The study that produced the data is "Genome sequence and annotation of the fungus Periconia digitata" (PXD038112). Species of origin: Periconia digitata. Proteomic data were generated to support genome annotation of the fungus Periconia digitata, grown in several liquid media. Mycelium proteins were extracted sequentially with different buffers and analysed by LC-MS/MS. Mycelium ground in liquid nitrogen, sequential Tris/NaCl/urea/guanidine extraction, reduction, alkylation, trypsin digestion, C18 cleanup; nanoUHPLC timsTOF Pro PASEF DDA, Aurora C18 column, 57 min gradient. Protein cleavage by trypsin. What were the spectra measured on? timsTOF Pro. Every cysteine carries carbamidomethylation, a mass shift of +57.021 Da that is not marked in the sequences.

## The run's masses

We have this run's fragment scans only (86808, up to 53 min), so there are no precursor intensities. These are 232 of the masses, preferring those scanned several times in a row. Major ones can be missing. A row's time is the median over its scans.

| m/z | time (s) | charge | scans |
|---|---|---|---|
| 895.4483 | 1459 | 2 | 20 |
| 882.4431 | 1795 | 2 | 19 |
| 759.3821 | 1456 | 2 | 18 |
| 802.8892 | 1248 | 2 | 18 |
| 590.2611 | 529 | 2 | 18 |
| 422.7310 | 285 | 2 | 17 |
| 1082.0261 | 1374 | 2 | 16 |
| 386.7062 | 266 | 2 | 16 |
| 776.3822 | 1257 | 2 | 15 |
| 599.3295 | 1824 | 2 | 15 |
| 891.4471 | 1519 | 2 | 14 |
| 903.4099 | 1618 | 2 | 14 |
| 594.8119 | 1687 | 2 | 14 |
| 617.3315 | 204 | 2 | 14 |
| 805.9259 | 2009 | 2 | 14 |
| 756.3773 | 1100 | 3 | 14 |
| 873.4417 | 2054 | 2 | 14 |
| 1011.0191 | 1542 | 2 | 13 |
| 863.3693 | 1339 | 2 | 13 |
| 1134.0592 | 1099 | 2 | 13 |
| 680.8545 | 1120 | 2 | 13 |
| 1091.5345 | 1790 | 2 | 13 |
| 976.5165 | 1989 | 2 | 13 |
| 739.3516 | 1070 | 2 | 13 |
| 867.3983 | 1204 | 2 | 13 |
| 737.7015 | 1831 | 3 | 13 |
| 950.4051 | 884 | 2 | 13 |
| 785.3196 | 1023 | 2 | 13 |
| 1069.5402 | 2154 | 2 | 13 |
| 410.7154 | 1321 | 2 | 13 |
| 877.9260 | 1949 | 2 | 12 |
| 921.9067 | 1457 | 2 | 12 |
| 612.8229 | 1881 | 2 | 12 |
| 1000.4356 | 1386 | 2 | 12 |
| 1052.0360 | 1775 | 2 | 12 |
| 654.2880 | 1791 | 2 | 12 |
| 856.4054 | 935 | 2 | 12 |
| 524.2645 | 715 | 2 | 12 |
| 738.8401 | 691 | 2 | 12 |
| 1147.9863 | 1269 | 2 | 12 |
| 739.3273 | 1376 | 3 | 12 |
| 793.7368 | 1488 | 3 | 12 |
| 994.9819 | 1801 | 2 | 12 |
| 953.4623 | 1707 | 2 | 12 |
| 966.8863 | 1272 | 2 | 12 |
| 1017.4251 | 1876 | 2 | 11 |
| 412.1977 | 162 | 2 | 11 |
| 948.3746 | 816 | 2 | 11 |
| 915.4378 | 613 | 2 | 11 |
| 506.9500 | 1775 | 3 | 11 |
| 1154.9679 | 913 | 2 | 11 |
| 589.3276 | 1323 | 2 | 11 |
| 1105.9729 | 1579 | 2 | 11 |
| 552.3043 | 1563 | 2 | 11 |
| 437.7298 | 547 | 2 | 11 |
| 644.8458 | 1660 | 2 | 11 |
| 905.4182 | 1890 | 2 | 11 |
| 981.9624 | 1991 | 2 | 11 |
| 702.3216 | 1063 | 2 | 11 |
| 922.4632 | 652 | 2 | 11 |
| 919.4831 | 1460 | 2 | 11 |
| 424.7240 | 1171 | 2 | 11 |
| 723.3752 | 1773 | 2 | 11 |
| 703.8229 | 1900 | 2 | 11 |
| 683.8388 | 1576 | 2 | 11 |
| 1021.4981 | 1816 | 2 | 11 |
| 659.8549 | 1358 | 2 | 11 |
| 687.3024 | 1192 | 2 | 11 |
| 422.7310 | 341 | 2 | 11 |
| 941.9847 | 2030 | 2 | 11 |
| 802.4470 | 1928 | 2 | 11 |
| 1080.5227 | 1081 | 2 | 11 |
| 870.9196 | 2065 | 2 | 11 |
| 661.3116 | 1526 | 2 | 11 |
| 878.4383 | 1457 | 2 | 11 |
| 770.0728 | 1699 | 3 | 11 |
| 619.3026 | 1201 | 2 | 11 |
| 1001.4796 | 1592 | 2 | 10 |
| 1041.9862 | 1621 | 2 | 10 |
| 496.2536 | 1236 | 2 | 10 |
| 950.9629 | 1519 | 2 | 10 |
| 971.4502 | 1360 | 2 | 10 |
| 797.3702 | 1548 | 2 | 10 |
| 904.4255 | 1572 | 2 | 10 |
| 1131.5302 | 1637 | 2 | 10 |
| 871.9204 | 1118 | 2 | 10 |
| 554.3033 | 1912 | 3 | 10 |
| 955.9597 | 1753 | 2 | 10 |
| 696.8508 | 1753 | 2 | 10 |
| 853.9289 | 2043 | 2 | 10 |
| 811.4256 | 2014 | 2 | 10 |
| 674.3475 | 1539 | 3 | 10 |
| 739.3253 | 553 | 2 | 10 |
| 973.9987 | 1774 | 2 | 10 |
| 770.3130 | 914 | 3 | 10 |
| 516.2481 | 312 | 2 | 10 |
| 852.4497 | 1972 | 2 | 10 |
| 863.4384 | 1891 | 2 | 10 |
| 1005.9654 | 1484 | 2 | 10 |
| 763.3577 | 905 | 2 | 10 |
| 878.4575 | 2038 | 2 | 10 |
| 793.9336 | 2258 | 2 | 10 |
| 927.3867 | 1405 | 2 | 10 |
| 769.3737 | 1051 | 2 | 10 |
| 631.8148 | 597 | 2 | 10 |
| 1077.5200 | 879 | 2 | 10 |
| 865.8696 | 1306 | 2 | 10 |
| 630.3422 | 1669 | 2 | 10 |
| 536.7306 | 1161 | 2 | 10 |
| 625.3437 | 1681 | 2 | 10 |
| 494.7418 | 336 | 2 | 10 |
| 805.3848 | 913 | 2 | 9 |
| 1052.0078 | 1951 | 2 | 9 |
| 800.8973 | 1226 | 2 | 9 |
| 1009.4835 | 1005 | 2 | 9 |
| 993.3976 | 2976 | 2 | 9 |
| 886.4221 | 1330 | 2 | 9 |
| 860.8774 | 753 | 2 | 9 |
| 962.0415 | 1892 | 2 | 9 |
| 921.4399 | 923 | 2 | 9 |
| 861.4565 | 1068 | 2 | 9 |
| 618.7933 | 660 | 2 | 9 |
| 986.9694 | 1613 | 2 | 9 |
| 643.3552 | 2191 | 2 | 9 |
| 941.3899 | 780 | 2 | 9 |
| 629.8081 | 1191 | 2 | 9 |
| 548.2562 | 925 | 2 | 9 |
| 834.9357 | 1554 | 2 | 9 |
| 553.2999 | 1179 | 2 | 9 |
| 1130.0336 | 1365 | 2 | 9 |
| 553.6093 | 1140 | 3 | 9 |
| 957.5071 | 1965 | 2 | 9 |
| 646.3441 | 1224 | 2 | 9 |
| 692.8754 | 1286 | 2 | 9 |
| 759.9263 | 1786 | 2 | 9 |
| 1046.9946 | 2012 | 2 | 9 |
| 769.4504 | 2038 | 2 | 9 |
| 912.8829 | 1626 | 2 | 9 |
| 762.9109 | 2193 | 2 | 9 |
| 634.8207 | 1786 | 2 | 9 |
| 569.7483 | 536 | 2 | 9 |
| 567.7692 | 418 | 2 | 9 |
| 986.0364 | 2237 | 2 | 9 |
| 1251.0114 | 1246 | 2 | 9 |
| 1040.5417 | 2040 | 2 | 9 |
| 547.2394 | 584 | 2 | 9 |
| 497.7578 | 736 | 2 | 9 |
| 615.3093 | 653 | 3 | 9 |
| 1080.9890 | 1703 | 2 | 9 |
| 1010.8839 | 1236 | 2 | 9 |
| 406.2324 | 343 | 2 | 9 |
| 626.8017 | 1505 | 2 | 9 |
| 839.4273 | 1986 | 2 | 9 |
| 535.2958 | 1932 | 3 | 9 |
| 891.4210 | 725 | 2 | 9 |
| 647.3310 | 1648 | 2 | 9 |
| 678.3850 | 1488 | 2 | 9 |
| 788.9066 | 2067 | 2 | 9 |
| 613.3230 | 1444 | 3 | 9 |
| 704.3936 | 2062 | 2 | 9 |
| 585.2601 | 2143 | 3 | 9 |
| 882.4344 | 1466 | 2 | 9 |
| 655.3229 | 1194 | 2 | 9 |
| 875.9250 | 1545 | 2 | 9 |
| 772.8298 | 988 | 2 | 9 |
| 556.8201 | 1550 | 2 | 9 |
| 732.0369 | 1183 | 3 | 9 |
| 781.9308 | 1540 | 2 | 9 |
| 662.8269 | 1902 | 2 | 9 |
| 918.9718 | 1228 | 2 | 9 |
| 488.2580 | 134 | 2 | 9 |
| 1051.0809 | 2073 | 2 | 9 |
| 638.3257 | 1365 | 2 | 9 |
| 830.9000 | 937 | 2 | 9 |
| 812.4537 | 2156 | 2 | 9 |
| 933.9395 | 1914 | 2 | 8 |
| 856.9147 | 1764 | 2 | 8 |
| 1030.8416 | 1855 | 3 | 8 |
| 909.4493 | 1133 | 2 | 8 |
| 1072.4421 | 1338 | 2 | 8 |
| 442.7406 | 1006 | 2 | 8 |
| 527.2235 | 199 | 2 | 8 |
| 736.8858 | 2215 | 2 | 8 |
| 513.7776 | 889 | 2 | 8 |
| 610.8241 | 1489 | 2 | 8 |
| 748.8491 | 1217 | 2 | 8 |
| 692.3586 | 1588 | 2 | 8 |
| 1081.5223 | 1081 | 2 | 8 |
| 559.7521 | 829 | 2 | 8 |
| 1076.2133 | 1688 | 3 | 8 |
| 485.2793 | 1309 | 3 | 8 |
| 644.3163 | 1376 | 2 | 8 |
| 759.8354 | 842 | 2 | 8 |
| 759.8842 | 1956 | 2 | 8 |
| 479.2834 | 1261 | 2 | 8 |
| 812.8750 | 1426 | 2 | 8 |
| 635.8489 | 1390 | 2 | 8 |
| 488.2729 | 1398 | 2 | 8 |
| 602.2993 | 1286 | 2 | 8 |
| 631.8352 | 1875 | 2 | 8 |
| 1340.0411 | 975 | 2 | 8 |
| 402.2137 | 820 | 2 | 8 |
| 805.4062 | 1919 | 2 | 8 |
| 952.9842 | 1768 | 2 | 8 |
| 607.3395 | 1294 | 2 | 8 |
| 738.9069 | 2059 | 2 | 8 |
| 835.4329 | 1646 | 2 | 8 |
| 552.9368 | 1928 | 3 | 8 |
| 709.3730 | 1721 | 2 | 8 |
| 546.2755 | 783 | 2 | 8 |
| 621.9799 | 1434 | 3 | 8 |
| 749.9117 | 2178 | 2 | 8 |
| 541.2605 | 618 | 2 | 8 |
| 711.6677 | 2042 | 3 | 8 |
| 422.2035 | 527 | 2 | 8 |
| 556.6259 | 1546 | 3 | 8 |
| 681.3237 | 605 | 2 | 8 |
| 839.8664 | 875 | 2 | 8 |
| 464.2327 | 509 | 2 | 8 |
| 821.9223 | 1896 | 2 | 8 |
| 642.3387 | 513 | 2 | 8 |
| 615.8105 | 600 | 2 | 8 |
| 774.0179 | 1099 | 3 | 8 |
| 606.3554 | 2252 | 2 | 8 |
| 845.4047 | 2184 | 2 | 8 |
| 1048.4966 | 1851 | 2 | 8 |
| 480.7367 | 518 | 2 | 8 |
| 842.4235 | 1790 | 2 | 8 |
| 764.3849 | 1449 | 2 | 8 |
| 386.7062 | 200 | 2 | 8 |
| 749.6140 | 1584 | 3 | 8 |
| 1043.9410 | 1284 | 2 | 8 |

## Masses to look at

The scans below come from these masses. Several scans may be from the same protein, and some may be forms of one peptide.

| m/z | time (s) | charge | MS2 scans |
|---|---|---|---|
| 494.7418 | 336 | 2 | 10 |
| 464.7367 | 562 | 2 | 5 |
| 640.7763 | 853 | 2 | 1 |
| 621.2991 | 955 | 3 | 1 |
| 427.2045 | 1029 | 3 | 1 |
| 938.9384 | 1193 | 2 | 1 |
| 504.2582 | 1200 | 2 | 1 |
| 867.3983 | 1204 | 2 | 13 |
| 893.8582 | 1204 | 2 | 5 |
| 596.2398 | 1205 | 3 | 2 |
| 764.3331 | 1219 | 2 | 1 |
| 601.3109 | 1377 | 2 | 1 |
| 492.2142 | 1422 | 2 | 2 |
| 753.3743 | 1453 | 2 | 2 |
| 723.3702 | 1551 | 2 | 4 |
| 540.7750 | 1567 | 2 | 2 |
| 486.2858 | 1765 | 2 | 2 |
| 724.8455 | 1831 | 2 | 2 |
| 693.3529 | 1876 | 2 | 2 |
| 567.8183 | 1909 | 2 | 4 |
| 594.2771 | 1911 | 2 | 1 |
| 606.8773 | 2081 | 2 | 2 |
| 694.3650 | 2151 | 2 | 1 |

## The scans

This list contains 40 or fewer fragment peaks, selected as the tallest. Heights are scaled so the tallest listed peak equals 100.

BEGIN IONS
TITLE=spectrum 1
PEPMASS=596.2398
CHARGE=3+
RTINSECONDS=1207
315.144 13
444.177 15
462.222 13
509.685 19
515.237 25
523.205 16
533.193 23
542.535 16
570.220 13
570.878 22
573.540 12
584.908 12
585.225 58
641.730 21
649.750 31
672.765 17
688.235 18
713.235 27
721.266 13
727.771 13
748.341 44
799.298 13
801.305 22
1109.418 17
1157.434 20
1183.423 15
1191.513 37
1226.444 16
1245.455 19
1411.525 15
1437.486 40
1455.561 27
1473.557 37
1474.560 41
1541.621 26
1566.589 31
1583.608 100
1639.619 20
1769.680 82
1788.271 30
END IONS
Sequence: WQEVVDAGTSQADAEK + an iron(III) ion in place of three protons (+52.911 Da) (site open) (0.40)
Annotation: 315.144 -> b2, 462.222 -> y4, 515.237 -> y5-18, 727.771 -> y14-18^2, 748.341 -> y7, 1226.444 -> y12-18, 1455.561 -> y14-17, 1583.608 -> y15-17

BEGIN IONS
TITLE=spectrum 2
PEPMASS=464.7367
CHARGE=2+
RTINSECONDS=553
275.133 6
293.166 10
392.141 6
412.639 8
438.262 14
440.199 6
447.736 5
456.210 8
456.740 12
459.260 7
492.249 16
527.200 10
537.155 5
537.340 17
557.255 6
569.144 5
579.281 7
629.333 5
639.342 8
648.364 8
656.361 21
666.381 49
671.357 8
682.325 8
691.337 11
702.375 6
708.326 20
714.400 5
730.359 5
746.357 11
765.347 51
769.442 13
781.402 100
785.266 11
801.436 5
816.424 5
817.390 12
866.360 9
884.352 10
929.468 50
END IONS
Sequence: FDEVYKK (0.35)
Annotation: 392.141 -> b3, 537.340 -> y4, 648.364 -> y5-18, 666.381 -> y5, 765.347 -> b6-17, 781.402 -> y6

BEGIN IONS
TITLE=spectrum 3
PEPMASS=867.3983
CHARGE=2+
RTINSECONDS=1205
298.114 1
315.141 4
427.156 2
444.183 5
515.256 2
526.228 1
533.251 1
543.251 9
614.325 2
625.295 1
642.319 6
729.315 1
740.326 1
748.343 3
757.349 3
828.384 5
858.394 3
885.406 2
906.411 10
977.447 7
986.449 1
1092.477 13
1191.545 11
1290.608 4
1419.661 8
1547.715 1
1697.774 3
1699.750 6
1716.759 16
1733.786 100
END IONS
Sequence: WQEVVDAGTSQADAEK (0.99)
Annotation: 298.114 -> b2-17, 315.141 -> b2, 427.156 -> b3-17, 444.183 -> b3, 515.256 -> a4, 526.228 -> b4-17, 533.251 -> y5, 543.251 -> b4, 614.325 -> a5, 625.295 -> b5-17, 642.319 -> b5, 740.326 -> b6-17, 748.343 -> y7, 757.349 -> b6, 828.384 -> b7, 858.394 -> p-18^2, 885.406 -> b8, 906.411 -> y9, 977.447 -> y10, 986.449 -> b9, 1092.477 -> y11, 1191.545 -> y12, 1290.608 -> y13, 1419.661 -> y14, 1547.715 -> y15, 1733.786 -> p

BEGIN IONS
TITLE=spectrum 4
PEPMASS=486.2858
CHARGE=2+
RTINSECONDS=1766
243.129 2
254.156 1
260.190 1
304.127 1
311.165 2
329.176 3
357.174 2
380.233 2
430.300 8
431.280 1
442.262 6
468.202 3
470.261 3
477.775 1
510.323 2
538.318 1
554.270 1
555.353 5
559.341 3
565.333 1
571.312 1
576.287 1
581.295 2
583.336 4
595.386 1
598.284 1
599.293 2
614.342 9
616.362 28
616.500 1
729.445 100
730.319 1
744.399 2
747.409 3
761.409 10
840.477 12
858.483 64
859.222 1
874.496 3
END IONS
Sequence: IELGEGLIK (0.99)
Annotation: 243.129 -> b2, 357.174 -> internal LGEG, 430.300 -> y4, 477.775 -> p-17^2, 559.341 -> y5, 599.293 -> b6, 616.362 -> y6, 729.445 -> y7, 840.477 -> y8-18, 858.483 -> y8

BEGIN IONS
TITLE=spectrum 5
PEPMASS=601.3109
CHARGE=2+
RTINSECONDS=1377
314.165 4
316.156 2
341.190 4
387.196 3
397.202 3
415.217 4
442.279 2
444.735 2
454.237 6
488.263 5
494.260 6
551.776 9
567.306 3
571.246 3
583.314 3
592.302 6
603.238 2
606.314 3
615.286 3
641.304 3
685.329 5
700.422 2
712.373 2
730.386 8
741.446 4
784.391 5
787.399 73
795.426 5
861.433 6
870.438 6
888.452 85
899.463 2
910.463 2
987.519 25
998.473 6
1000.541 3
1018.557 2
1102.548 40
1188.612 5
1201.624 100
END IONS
Sequence: VDVTGEIFHGK (0.99)
Annotation: 314.165 -> b3, 341.190 -> y3, 397.202 -> b4-18, 415.217 -> b4, 444.735 -> y8^2, 454.237 -> b5-18, 488.263 -> y4, 494.260 -> y9^2, 551.776 -> y10^2, 592.302 -> p-18^2, 712.373 -> y6-18, 730.386 -> y6, 787.399 -> y7, 861.433 -> b8, 870.438 -> y8-18, 888.452 -> y8, 987.519 -> y9, 998.473 -> b9, 1102.548 -> y10

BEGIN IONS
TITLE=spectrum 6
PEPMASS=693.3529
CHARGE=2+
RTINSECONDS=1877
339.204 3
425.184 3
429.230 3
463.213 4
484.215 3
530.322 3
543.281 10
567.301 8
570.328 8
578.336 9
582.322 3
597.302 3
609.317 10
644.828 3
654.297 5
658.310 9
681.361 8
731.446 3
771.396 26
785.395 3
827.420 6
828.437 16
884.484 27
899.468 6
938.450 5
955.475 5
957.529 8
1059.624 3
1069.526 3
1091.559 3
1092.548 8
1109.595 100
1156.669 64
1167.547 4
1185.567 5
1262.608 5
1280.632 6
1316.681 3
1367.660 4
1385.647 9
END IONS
Sequence: EFPQLLDPNGGAK (0.90)
Annotation: 339.204 -> internal PQL, 484.215 -> b4-18, 543.281 -> y6, 597.302 -> b5-18, 658.310 -> y7, 771.396 -> y8, 884.484 -> y9, 1092.548 -> y11-17, 1109.595 -> y11

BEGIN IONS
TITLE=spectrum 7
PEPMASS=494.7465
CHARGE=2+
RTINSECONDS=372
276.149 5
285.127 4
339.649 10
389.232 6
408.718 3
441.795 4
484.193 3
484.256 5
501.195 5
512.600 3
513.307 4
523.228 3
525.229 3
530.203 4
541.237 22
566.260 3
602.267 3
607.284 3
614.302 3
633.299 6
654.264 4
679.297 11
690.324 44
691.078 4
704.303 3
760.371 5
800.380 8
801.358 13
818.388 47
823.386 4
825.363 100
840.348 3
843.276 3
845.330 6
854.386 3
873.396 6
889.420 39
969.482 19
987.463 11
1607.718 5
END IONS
Sequence: VAQGEDIEK (0.99)
Annotation: 276.149 -> y2, 389.232 -> y3, 633.299 -> y5, 690.324 -> y6, 800.380 -> y7-18, 801.358 -> y7-17, 818.388 -> y7, 825.363 -> b8-17, 889.420 -> y8

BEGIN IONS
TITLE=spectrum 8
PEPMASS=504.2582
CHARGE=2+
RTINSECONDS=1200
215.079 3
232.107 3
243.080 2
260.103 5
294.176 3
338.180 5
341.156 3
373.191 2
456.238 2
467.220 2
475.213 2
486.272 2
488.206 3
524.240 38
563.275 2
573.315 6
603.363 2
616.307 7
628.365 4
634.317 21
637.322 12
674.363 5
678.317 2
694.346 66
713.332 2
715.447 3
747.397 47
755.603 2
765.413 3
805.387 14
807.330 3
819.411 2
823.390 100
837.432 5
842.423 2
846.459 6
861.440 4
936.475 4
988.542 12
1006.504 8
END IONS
Sequence: ALEGLGEYR (0.99)
Annotation: 338.180 -> y2, 467.220 -> y3, 524.240 -> y4, 637.322 -> y5, 694.346 -> y6, 805.387 -> y7-18, 823.390 -> y7, 936.475 -> y8

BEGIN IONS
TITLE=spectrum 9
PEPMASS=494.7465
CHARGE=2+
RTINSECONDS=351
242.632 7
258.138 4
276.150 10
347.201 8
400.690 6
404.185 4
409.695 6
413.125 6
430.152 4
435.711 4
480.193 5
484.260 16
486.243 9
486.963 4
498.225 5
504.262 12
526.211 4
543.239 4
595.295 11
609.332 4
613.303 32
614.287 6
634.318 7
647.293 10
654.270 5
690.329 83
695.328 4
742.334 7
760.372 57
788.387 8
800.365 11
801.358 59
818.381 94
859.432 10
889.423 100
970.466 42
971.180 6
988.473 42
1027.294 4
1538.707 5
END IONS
Same precursor as scan 7 and at about the same time. Recurring here: scan 7's y2, y6, y7 and y8.
Sequence: VAQGEDIEK (0.99)
Annotation: 258.138 -> y2-18, 276.150 -> y2, 400.690 -> y7-18^2, 409.695 -> y7^2, 430.152 -> internal QGED, 486.243 -> p-17^2, 504.262 -> y4, 690.329 -> y6, 695.328 -> b7-18, 800.365 -> y7-18, 801.358 -> y7-17, 818.381 -> y7, 889.423 -> y8
Looks chimeric with: EVFEHATR/2 at m/z 494.74, with 347.201 -> y3, 484.260 -> y4, 613.303 -> y5, 760.372 -> y6, 859.432 -> y7

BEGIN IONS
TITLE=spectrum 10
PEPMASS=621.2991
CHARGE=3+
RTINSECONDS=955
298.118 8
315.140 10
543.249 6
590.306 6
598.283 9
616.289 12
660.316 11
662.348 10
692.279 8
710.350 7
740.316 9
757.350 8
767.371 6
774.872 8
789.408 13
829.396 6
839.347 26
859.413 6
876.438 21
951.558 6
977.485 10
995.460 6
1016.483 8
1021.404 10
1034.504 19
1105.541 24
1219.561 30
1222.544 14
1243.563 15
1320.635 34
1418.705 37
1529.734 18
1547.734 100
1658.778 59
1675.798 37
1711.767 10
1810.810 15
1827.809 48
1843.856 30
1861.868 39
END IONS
Relative to scan 3, this peptide measures about 128.09 Da heavier. Shared peaks include that scan's b2, b4 and b6. Moved by the same mass: scan 3's y7 to 876.438 (y8 here), y9 to 1034.504 (y10 here), y10 to 1105.541 (y11 here), y13 to 1418.705 (y14 here), y14 to 1547.734 (y15 here).
Sequence: WQEVVDAGTSQADAEKK (0.99)
Annotation: 298.118 -> b2-17, 315.140 -> b2, 543.249 -> b4, 590.306 -> y5, 660.316 -> y13^2, 740.316 -> b6-17, 757.350 -> b6, 789.408 -> y7, 829.396 -> y16-18^2, 859.413 -> y8-17, 876.438 -> y8, 977.485 -> y9, 1016.483 -> y10-18, 1034.504 -> y10, 1105.541 -> y11, 1418.705 -> y14, 1529.734 -> y15-18, 1547.734 -> y15, 1658.778 -> y16-17, 1675.798 -> y16, 1861.868 -> p

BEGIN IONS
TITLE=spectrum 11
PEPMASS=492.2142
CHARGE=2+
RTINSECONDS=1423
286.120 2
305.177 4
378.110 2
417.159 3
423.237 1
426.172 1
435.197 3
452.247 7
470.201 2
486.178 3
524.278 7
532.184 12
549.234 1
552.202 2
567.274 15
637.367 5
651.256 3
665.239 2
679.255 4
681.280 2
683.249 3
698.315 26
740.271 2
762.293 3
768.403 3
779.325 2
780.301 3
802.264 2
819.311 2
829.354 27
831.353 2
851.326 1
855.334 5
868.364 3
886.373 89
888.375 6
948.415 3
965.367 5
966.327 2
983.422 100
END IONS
Sequence: PGMMDFTGK (0.99)
Annotation: 286.120 -> b3, 305.177 -> y3, 378.110 -> internal MMD, 417.159 -> b4, 452.247 -> y4, 532.184 -> b5, 567.274 -> y5, 651.256 -> a6, 679.255 -> b6, 681.280 -> y6-17, 698.315 -> y6, 762.293 -> b7-18, 780.301 -> b7, 819.311 -> b8-18, 829.354 -> y7, 868.364 -> y8-18, 886.373 -> y8, 983.422 -> p

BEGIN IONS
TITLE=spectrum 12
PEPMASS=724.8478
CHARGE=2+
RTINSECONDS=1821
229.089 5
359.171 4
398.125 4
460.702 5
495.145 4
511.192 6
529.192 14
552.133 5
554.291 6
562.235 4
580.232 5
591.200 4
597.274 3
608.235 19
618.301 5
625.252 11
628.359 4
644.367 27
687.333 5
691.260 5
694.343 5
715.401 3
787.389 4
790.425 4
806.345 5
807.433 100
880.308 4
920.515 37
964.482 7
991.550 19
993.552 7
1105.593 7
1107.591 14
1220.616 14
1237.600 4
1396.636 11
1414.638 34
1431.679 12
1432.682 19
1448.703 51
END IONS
Sequence: NNNDALYQDLIR (0.90)
Annotation: 229.089 -> b2, 511.192 -> b5-18, 529.192 -> b5, 625.252 -> b6-17, 644.367 -> y5, 807.433 -> y6, 920.515 -> y7, 991.550 -> y8, 1220.616 -> y10, 1448.703 -> p

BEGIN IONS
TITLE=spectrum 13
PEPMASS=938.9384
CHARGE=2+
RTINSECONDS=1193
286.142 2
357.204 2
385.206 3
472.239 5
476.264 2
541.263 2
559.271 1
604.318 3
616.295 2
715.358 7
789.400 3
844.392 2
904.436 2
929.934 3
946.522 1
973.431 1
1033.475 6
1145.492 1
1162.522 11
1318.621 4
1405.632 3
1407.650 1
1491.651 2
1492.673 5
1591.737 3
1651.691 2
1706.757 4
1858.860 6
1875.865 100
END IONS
Sequence: AVDVSSGVEEDGQQSLEK (0.99)
Annotation: 286.142 -> b3, 385.206 -> b4, 472.239 -> b5, 476.264 -> y4, 541.263 -> b6-18, 559.271 -> b6, 604.318 -> y5, 616.295 -> b7, 715.358 -> b8, 789.400 -> y7, 844.392 -> b9, 904.436 -> y8, 929.934 -> p-18^2, 973.431 -> b10, 1033.475 -> y9, 1145.492 -> b12, 1162.522 -> y10, 1318.621 -> y12, 1405.632 -> y13, 1492.673 -> y14, 1591.737 -> y15, 1706.757 -> y16

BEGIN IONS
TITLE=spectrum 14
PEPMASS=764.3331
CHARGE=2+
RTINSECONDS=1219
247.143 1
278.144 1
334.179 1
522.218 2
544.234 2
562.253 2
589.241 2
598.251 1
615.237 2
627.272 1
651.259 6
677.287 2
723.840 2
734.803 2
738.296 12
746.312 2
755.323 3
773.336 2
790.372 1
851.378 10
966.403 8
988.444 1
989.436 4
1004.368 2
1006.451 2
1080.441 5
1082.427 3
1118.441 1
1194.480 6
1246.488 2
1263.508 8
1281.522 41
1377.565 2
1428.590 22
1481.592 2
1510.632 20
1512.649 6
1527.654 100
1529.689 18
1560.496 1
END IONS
Sequence: VFSNNDLSEEDMK (0.99)
Annotation: 247.143 -> b2, 334.179 -> b3, 522.218 -> y4, 562.253 -> b5, 589.241 -> y10-17^2, 651.259 -> y5, 677.287 -> b6, 738.296 -> y6, 755.323 -> p-18^2, 773.336 -> b7-17, 790.372 -> b7, 851.378 -> y7, 966.403 -> y8, 988.444 -> b9-18, 1006.451 -> b9, 1080.441 -> y9, 1194.480 -> y10, 1263.508 -> y11-18, 1281.522 -> y11, 1428.590 -> y12, 1527.654 -> p

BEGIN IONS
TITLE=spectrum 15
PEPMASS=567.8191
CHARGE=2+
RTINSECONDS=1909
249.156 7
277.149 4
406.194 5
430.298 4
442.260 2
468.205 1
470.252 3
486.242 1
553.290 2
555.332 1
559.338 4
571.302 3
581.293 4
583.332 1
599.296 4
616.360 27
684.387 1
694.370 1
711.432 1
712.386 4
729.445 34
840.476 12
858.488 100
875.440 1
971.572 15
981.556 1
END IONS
Relative to scan 4, this peptide measures about 163.07 Da heavier. The peaks in common include that scan's y4, y5, y6, y7 and y8. Shifted by that mass: that scan's b2 to 406.194 (b3 here).
Sequence: YIELGEGLIK (0.99)
Annotation: 249.156 -> a2, 277.149 -> b2, 406.194 -> b3, 430.298 -> y4, 559.338 -> y5, 616.360 -> y6, 711.432 -> y7-18, 729.445 -> y7, 840.476 -> y8-18, 858.488 -> y8, 875.440 -> b8, 971.572 -> y9

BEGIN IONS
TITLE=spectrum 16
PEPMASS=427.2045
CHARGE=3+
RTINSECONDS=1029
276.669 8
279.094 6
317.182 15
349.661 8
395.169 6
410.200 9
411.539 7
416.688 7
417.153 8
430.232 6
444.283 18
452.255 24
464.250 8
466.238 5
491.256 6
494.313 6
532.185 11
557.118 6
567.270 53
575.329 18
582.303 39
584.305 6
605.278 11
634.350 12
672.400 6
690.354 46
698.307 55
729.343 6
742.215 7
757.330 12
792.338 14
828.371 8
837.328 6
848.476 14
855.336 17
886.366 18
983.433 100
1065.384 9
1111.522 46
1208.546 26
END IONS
Relative to scan 11, the neutral mass is about 296.18 Da heavier. Shared peaks include scan 11's y4, y5, y6 and y8. Shifted by that mass: that scan's b3 to 582.303 (b6 here), b5 to 828.371 (b8 here).
Sequence: APKPGMMDFTGK (0.99)
Annotation: 349.661 -> y6^2, 452.255 -> y4, 532.185 -> internal PGMMD, 567.270 -> y5, 582.303 -> b6, 698.307 -> y6, 828.371 -> b8, 886.366 -> y8, 983.433 -> y9, 1111.522 -> y10

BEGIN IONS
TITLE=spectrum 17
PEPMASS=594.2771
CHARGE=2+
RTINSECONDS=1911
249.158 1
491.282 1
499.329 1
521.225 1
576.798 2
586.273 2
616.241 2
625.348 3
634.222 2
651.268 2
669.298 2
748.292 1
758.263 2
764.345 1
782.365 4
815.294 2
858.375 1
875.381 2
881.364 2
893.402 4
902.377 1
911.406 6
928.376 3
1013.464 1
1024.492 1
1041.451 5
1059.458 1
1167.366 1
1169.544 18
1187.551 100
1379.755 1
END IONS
Sequence: YIELGEGLIK with an iron(III) ion in place of three protons (+52.911 Da) (unlocalised) (0.40)
Annotation: 249.158 -> a2, 758.263 -> b6, 815.294 -> b7, 893.402 -> y8-18, 911.406 -> y8, 928.376 -> b8, 1013.464 -> a9, 1024.492 -> y9, 1041.451 -> b9

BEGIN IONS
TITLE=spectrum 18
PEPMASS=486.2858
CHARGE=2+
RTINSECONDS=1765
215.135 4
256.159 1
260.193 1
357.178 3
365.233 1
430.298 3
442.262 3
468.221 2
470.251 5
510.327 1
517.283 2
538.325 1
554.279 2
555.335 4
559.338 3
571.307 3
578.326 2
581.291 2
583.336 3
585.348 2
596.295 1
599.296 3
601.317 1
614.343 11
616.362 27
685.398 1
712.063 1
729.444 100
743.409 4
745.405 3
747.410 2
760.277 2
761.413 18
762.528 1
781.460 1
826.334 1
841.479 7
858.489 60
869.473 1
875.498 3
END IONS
The same precursor as scan 4 and at about the same time. Shared peaks include that scan's b6, y4, y5, y6, y7 and y8.
Sequence: IELGEGLIK (0.99)
Annotation: 215.135 -> a2, 260.193 -> y2, 365.233 -> y7^2, 430.298 -> y4, 559.338 -> y5, 571.307 -> a6, 581.291 -> b6-18, 599.296 -> b6, 616.362 -> y6, 729.444 -> y7, 858.489 -> y8

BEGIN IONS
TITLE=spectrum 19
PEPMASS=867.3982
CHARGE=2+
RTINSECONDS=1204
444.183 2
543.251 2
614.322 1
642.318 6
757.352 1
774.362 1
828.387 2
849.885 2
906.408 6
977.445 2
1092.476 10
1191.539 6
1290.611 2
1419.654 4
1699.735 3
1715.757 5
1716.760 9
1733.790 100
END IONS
The same precursor as scan 3 and at about the same time. The peaks in common include scan 3's b6, b7, y9, y10, y11, y12, y13 and y14.
Sequence: WQEVVDAGTSQADAEK (0.90)
Annotation: 444.183 -> b3, 543.251 -> b4, 614.322 -> a5, 642.318 -> b5, 757.352 -> b6, 774.362 -> y15^2, 828.387 -> b7, 906.408 -> y9, 977.445 -> y10, 1092.476 -> y11, 1191.539 -> y12, 1290.611 -> y13, 1419.654 -> y14, 1733.790 -> p

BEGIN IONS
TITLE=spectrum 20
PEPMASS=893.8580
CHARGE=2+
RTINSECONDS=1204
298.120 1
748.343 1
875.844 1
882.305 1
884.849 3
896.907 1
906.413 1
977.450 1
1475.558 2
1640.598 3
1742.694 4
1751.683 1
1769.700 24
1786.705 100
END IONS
Sequence: WQEVVDAGTSQADAEK plus an iron(III) ion in place of three protons (+52.911 Da), site not determined (0.40)
Annotation: 298.120 -> b2-17, 748.343 -> y7, 884.849 -> p-18^2, 906.413 -> y9, 977.450 -> y10, 1640.598 -> b15, 1786.705 -> p

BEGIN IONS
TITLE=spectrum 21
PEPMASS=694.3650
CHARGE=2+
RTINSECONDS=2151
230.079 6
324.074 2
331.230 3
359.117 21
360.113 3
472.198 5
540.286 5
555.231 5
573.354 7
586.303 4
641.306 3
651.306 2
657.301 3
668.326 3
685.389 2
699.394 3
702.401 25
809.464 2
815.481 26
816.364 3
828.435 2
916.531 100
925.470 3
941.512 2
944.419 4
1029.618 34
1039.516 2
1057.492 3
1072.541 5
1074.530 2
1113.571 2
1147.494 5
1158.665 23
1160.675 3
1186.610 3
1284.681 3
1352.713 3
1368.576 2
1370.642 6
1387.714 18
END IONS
Sequence: NDEITLEELIAK (0.99)
Annotation: 230.079 -> b2, 331.230 -> y3, 359.117 -> b3, 472.198 -> b4, 555.231 -> b5-18, 573.354 -> y5, 668.326 -> b6-18, 685.389 -> y6-17, 702.401 -> y6, 815.481 -> y7, 916.531 -> y8, 944.419 -> b8, 1029.618 -> y9, 1057.492 -> b9, 1158.665 -> y10, 1387.714 -> p

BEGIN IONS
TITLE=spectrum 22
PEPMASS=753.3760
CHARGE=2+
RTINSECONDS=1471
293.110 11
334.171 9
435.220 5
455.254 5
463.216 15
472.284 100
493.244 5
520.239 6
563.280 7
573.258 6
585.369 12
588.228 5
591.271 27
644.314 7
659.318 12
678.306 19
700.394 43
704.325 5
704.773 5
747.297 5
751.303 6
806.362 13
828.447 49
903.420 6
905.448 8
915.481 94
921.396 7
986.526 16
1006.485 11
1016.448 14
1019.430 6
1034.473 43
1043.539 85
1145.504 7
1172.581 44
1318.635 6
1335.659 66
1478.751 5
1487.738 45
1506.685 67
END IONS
Sequence: GLYEGASQDIPVTR (0.99)
Annotation: 293.110 -> internal YE, 334.171 -> b3, 435.220 -> a4, 455.254 -> y4-17, 463.216 -> b4, 472.284 -> y4, 520.239 -> b5, 563.280 -> a6, 573.258 -> b6-18, 585.369 -> y5, 591.271 -> b6, 659.318 -> y12-18^2, 678.306 -> b7, 700.394 -> y6, 806.362 -> b8, 828.447 -> y7, 915.481 -> y8, 921.396 -> b9, 986.526 -> y9, 1016.448 -> b10-18, 1034.473 -> b10, 1043.539 -> y10, 1172.581 -> y11, 1318.635 -> y12-17, 1335.659 -> y12

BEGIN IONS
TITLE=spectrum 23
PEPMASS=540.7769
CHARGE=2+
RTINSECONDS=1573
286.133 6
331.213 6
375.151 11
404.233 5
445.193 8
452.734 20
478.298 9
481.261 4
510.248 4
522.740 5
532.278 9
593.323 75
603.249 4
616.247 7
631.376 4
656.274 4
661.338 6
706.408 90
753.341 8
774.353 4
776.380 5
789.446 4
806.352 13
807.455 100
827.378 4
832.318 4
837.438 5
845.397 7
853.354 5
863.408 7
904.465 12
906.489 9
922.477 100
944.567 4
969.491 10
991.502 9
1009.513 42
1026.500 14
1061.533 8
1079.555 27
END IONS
Sequence: ASDTIDFIAK (0.99)
Annotation: 375.151 -> b4, 404.233 -> y7^2, 445.193 -> internal DTID, 452.734 -> y8-18^2, 478.298 -> y4, 593.323 -> y5, 706.408 -> y6, 789.446 -> y7-18, 807.455 -> y7, 845.397 -> b8-18, 863.408 -> b8, 904.465 -> y8-18, 922.477 -> y8, 991.502 -> y9-18, 1009.513 -> y9

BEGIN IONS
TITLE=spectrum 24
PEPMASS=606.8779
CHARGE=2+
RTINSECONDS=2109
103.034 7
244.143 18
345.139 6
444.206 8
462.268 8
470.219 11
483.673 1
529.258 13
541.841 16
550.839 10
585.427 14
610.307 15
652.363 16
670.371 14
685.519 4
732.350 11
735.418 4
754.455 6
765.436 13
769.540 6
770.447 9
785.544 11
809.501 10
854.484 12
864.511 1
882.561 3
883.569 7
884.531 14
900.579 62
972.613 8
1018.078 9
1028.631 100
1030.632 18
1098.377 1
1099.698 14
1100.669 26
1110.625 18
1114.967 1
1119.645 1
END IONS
Sequence: LAGADTVLLIVK (0.99)
Annotation: 345.139 -> internal GADT, 529.258 -> b6, 585.427 -> y5, 610.307 -> b7-18, 785.544 -> y7, 854.484 -> b9, 882.561 -> y8-18, 900.579 -> y8, 1028.631 -> y10

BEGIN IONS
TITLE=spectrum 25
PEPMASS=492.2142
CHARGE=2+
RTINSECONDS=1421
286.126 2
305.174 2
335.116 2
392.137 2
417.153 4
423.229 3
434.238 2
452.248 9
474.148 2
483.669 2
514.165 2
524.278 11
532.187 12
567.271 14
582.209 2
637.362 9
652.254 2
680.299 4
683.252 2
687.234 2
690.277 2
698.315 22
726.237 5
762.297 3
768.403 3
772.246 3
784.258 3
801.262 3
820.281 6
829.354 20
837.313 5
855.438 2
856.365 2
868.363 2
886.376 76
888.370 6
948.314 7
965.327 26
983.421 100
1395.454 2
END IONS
Same precursor as scan 11 and at about the same time. Shared peaks include scan 11's b5, y4, y5, y6, y7 and y8.
Sequence: PGMMDFTGK (0.99)
Annotation: 434.238 -> y4-18, 452.248 -> y4, 532.187 -> b5, 567.271 -> y5, 680.299 -> y6-18, 698.315 -> y6, 762.297 -> b7-18, 829.354 -> y7, 868.363 -> y8-18, 886.376 -> y8, 983.421 -> p

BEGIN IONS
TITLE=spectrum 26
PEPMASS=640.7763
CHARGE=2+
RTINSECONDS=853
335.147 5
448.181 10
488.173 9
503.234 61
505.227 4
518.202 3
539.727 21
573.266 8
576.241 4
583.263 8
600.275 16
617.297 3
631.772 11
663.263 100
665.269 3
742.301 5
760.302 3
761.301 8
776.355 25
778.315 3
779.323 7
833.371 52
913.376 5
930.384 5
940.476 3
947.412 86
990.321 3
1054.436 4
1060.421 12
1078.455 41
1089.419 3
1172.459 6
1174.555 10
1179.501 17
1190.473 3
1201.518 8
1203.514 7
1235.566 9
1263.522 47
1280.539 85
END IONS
Sequence: TTMNGLCPACR (0.99)
Annotation: 335.147 -> y2, 448.181 -> b4, 488.173 -> b5-17, 503.234 -> y4, 539.727 -> y9^2, 600.275 -> b6-18, 631.772 -> p-18^2, 663.263 -> y5, 760.302 -> b7-18, 761.301 -> b7-17, 776.355 -> y6, 778.315 -> b7, 833.371 -> y7, 930.384 -> y8-17, 947.412 -> y8, 1078.455 -> y9, 1089.419 -> b10-17, 1179.501 -> y10, 1280.539 -> p

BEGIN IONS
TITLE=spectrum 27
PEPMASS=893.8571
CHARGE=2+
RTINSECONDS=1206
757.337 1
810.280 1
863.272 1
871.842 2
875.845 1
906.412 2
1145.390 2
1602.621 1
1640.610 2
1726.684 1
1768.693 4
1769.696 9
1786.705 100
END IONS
Sequence: WQEVVDAGTSQADAEK and an iron(III) ion in place of three protons (+52.911 Da), position not fixed by the fragments (0.40)
Annotation: 906.412 -> y9, 1145.390 -> y11, 1640.610 -> b15, 1786.705 -> p

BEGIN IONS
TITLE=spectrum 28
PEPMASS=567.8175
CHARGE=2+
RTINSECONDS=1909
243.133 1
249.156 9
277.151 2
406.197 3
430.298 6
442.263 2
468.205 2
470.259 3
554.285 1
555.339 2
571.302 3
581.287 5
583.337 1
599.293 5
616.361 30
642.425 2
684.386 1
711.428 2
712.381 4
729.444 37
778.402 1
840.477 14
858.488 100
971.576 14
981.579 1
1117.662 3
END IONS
Same precursor as scan 15 and at about the same time. Recurring here: that scan's b2, b3, y4, y6, y7, y8 and y9.
Sequence: YIELGEGLIK (0.99)
Annotation: 243.133 -> internal IE, 249.156 -> a2, 277.151 -> b2, 406.197 -> b3, 430.298 -> y4, 616.361 -> y6, 711.428 -> y7-18, 729.444 -> y7, 840.477 -> y8-18, 858.488 -> y8, 971.576 -> y9

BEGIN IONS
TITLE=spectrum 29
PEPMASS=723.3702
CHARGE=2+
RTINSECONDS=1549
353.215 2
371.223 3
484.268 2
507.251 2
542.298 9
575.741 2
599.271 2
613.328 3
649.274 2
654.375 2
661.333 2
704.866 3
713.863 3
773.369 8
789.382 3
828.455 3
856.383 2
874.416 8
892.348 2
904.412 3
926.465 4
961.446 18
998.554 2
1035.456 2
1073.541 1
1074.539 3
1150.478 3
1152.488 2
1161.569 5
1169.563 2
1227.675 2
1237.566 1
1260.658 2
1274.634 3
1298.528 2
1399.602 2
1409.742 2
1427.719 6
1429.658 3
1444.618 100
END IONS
Sequence: GIISLSTCAPAQAR at M+1 (0.90)
Annotation: 353.215 -> b4-18, 371.223 -> b4, 542.298 -> y5, 613.328 -> y6, 654.375 -> b7-18, 713.863 -> p-18^2, 773.369 -> y7, 874.416 -> y8, 961.446 -> y9, 1074.539 -> y10, 1161.569 -> y11, 1274.634 -> y12

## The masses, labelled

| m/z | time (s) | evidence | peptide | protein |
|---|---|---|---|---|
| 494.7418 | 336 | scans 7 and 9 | VAQGEDIEK | ACB domain-containing protein (A0A9W4UKT4) |
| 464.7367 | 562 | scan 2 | FDEVYKK (only a guess) | ACB domain-containing protein (A0A9W4UKT4), if the peptide is right |
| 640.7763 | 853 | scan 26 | TTMNGLCPACR | CCR4-NOT transcription complex subunit 4 (A0A9W4U5U1) |
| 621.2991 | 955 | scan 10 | WQEVVDAGTSQADAEKK | ACB domain-containing protein (A0A9W4UKT4) |
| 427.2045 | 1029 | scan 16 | APKPGMMDFTGK | ACB domain-containing protein (A0A9W4UKT4) |
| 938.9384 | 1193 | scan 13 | AVDVSSGVEEDGQQSLEK | Multifunctional tryptophan biosynthesis protein (A0A9W4UBP5) |
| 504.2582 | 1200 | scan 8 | ALEGLGEYR | Multifunctional tryptophan biosynthesis protein (A0A9W4UBP5) |
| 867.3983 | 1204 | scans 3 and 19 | WQEVVDAGTSQADAEK | ACB domain-containing protein (A0A9W4UKT4) |
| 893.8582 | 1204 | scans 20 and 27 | WQEVVDAGTSQADAEK + an iron(III) ion in place of three protons (+52.911 Da) (site open) (only a guess) | ACB domain-containing protein (A0A9W4UKT4), if the peptide is right |
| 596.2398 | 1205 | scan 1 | WQEVVDAGTSQADAEK with an iron(III) ion in place of three protons (+52.911 Da) (unlocalised) (only a guess) | ACB domain-containing protein (A0A9W4UKT4), if the peptide is right |
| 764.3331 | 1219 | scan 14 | VFSNNDLSEEDMK | CCR4-NOT transcription complex subunit 4 (A0A9W4U5U1) |
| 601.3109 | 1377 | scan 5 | VDVTGEIFHGK | Multifunctional tryptophan biosynthesis protein (A0A9W4UBP5) |
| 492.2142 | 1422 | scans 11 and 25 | PGMMDFTGK | ACB domain-containing protein (A0A9W4UKT4) |
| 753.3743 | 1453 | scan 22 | GLYEGASQDIPVTR | Multifunctional tryptophan biosynthesis protein (A0A9W4UBP5) |
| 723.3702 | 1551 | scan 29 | GIISLSTCAPAQAR at M+1 | Multifunctional tryptophan biosynthesis protein (A0A9W4UBP5) |
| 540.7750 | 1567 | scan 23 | ASDTIDFIAK | Multifunctional tryptophan biosynthesis protein (A0A9W4UBP5) |
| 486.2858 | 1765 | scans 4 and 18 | IELGEGLIK | ACB domain-containing protein (A0A9W4UKT4) |
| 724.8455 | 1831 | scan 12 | NNNDALYQDLIR | CCR4-NOT transcription complex subunit 4 (A0A9W4U5U1) |
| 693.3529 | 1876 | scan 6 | EFPQLLDPNGGAK | CCR4-NOT transcription complex subunit 4 (A0A9W4U5U1) |
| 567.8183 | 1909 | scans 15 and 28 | YIELGEGLIK | ACB domain-containing protein (A0A9W4UKT4) |
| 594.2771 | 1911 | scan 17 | YIELGEGLIK + an iron(III) ion in place of three protons (+52.911 Da) (site open) (only a guess) | ACB domain-containing protein (A0A9W4UKT4), if the peptide is right |
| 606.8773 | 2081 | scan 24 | LAGADTVLLIVK | Multifunctional tryptophan biosynthesis protein (A0A9W4UBP5) |
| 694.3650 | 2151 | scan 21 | NDEITLEELIAK | Multifunctional tryptophan biosynthesis protein (A0A9W4UBP5) |

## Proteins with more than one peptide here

- Scans 3, 4, 7, 9, 10, 11, 15, 16, 18, 19, 25 and 28: 7 peptides of ACB domain-containing protein (PDIGIT_LOCUS10247, A0A9W4UKT4). These scans cover residues 58-78 and 84-110 of its 113 residues. Scans 1, 2, 17, 20 and 27 may belong here too.
- Scans 5, 8, 13, 21, 22, 23, 24 and 29: 8 peptides of Multifunctional tryptophan biosynthesis protein (PDIGIT_LOCUS5754, A0A9W4UBP5). These scans cover residues 55-66, 118-128, 138-151, 315-328, 387-398, 502-511, 721-729 and 734-751 of its 762 residues.
- Scans 6, 12, 14 and 26: 4 peptides of CCR4-NOT transcription complex subunit 4 (PDIGIT_LOCUS3407, A0A9W4U5U1). These scans cover residues 51-61, 408-420, 424-436 and 694-705 of its 1714 residues.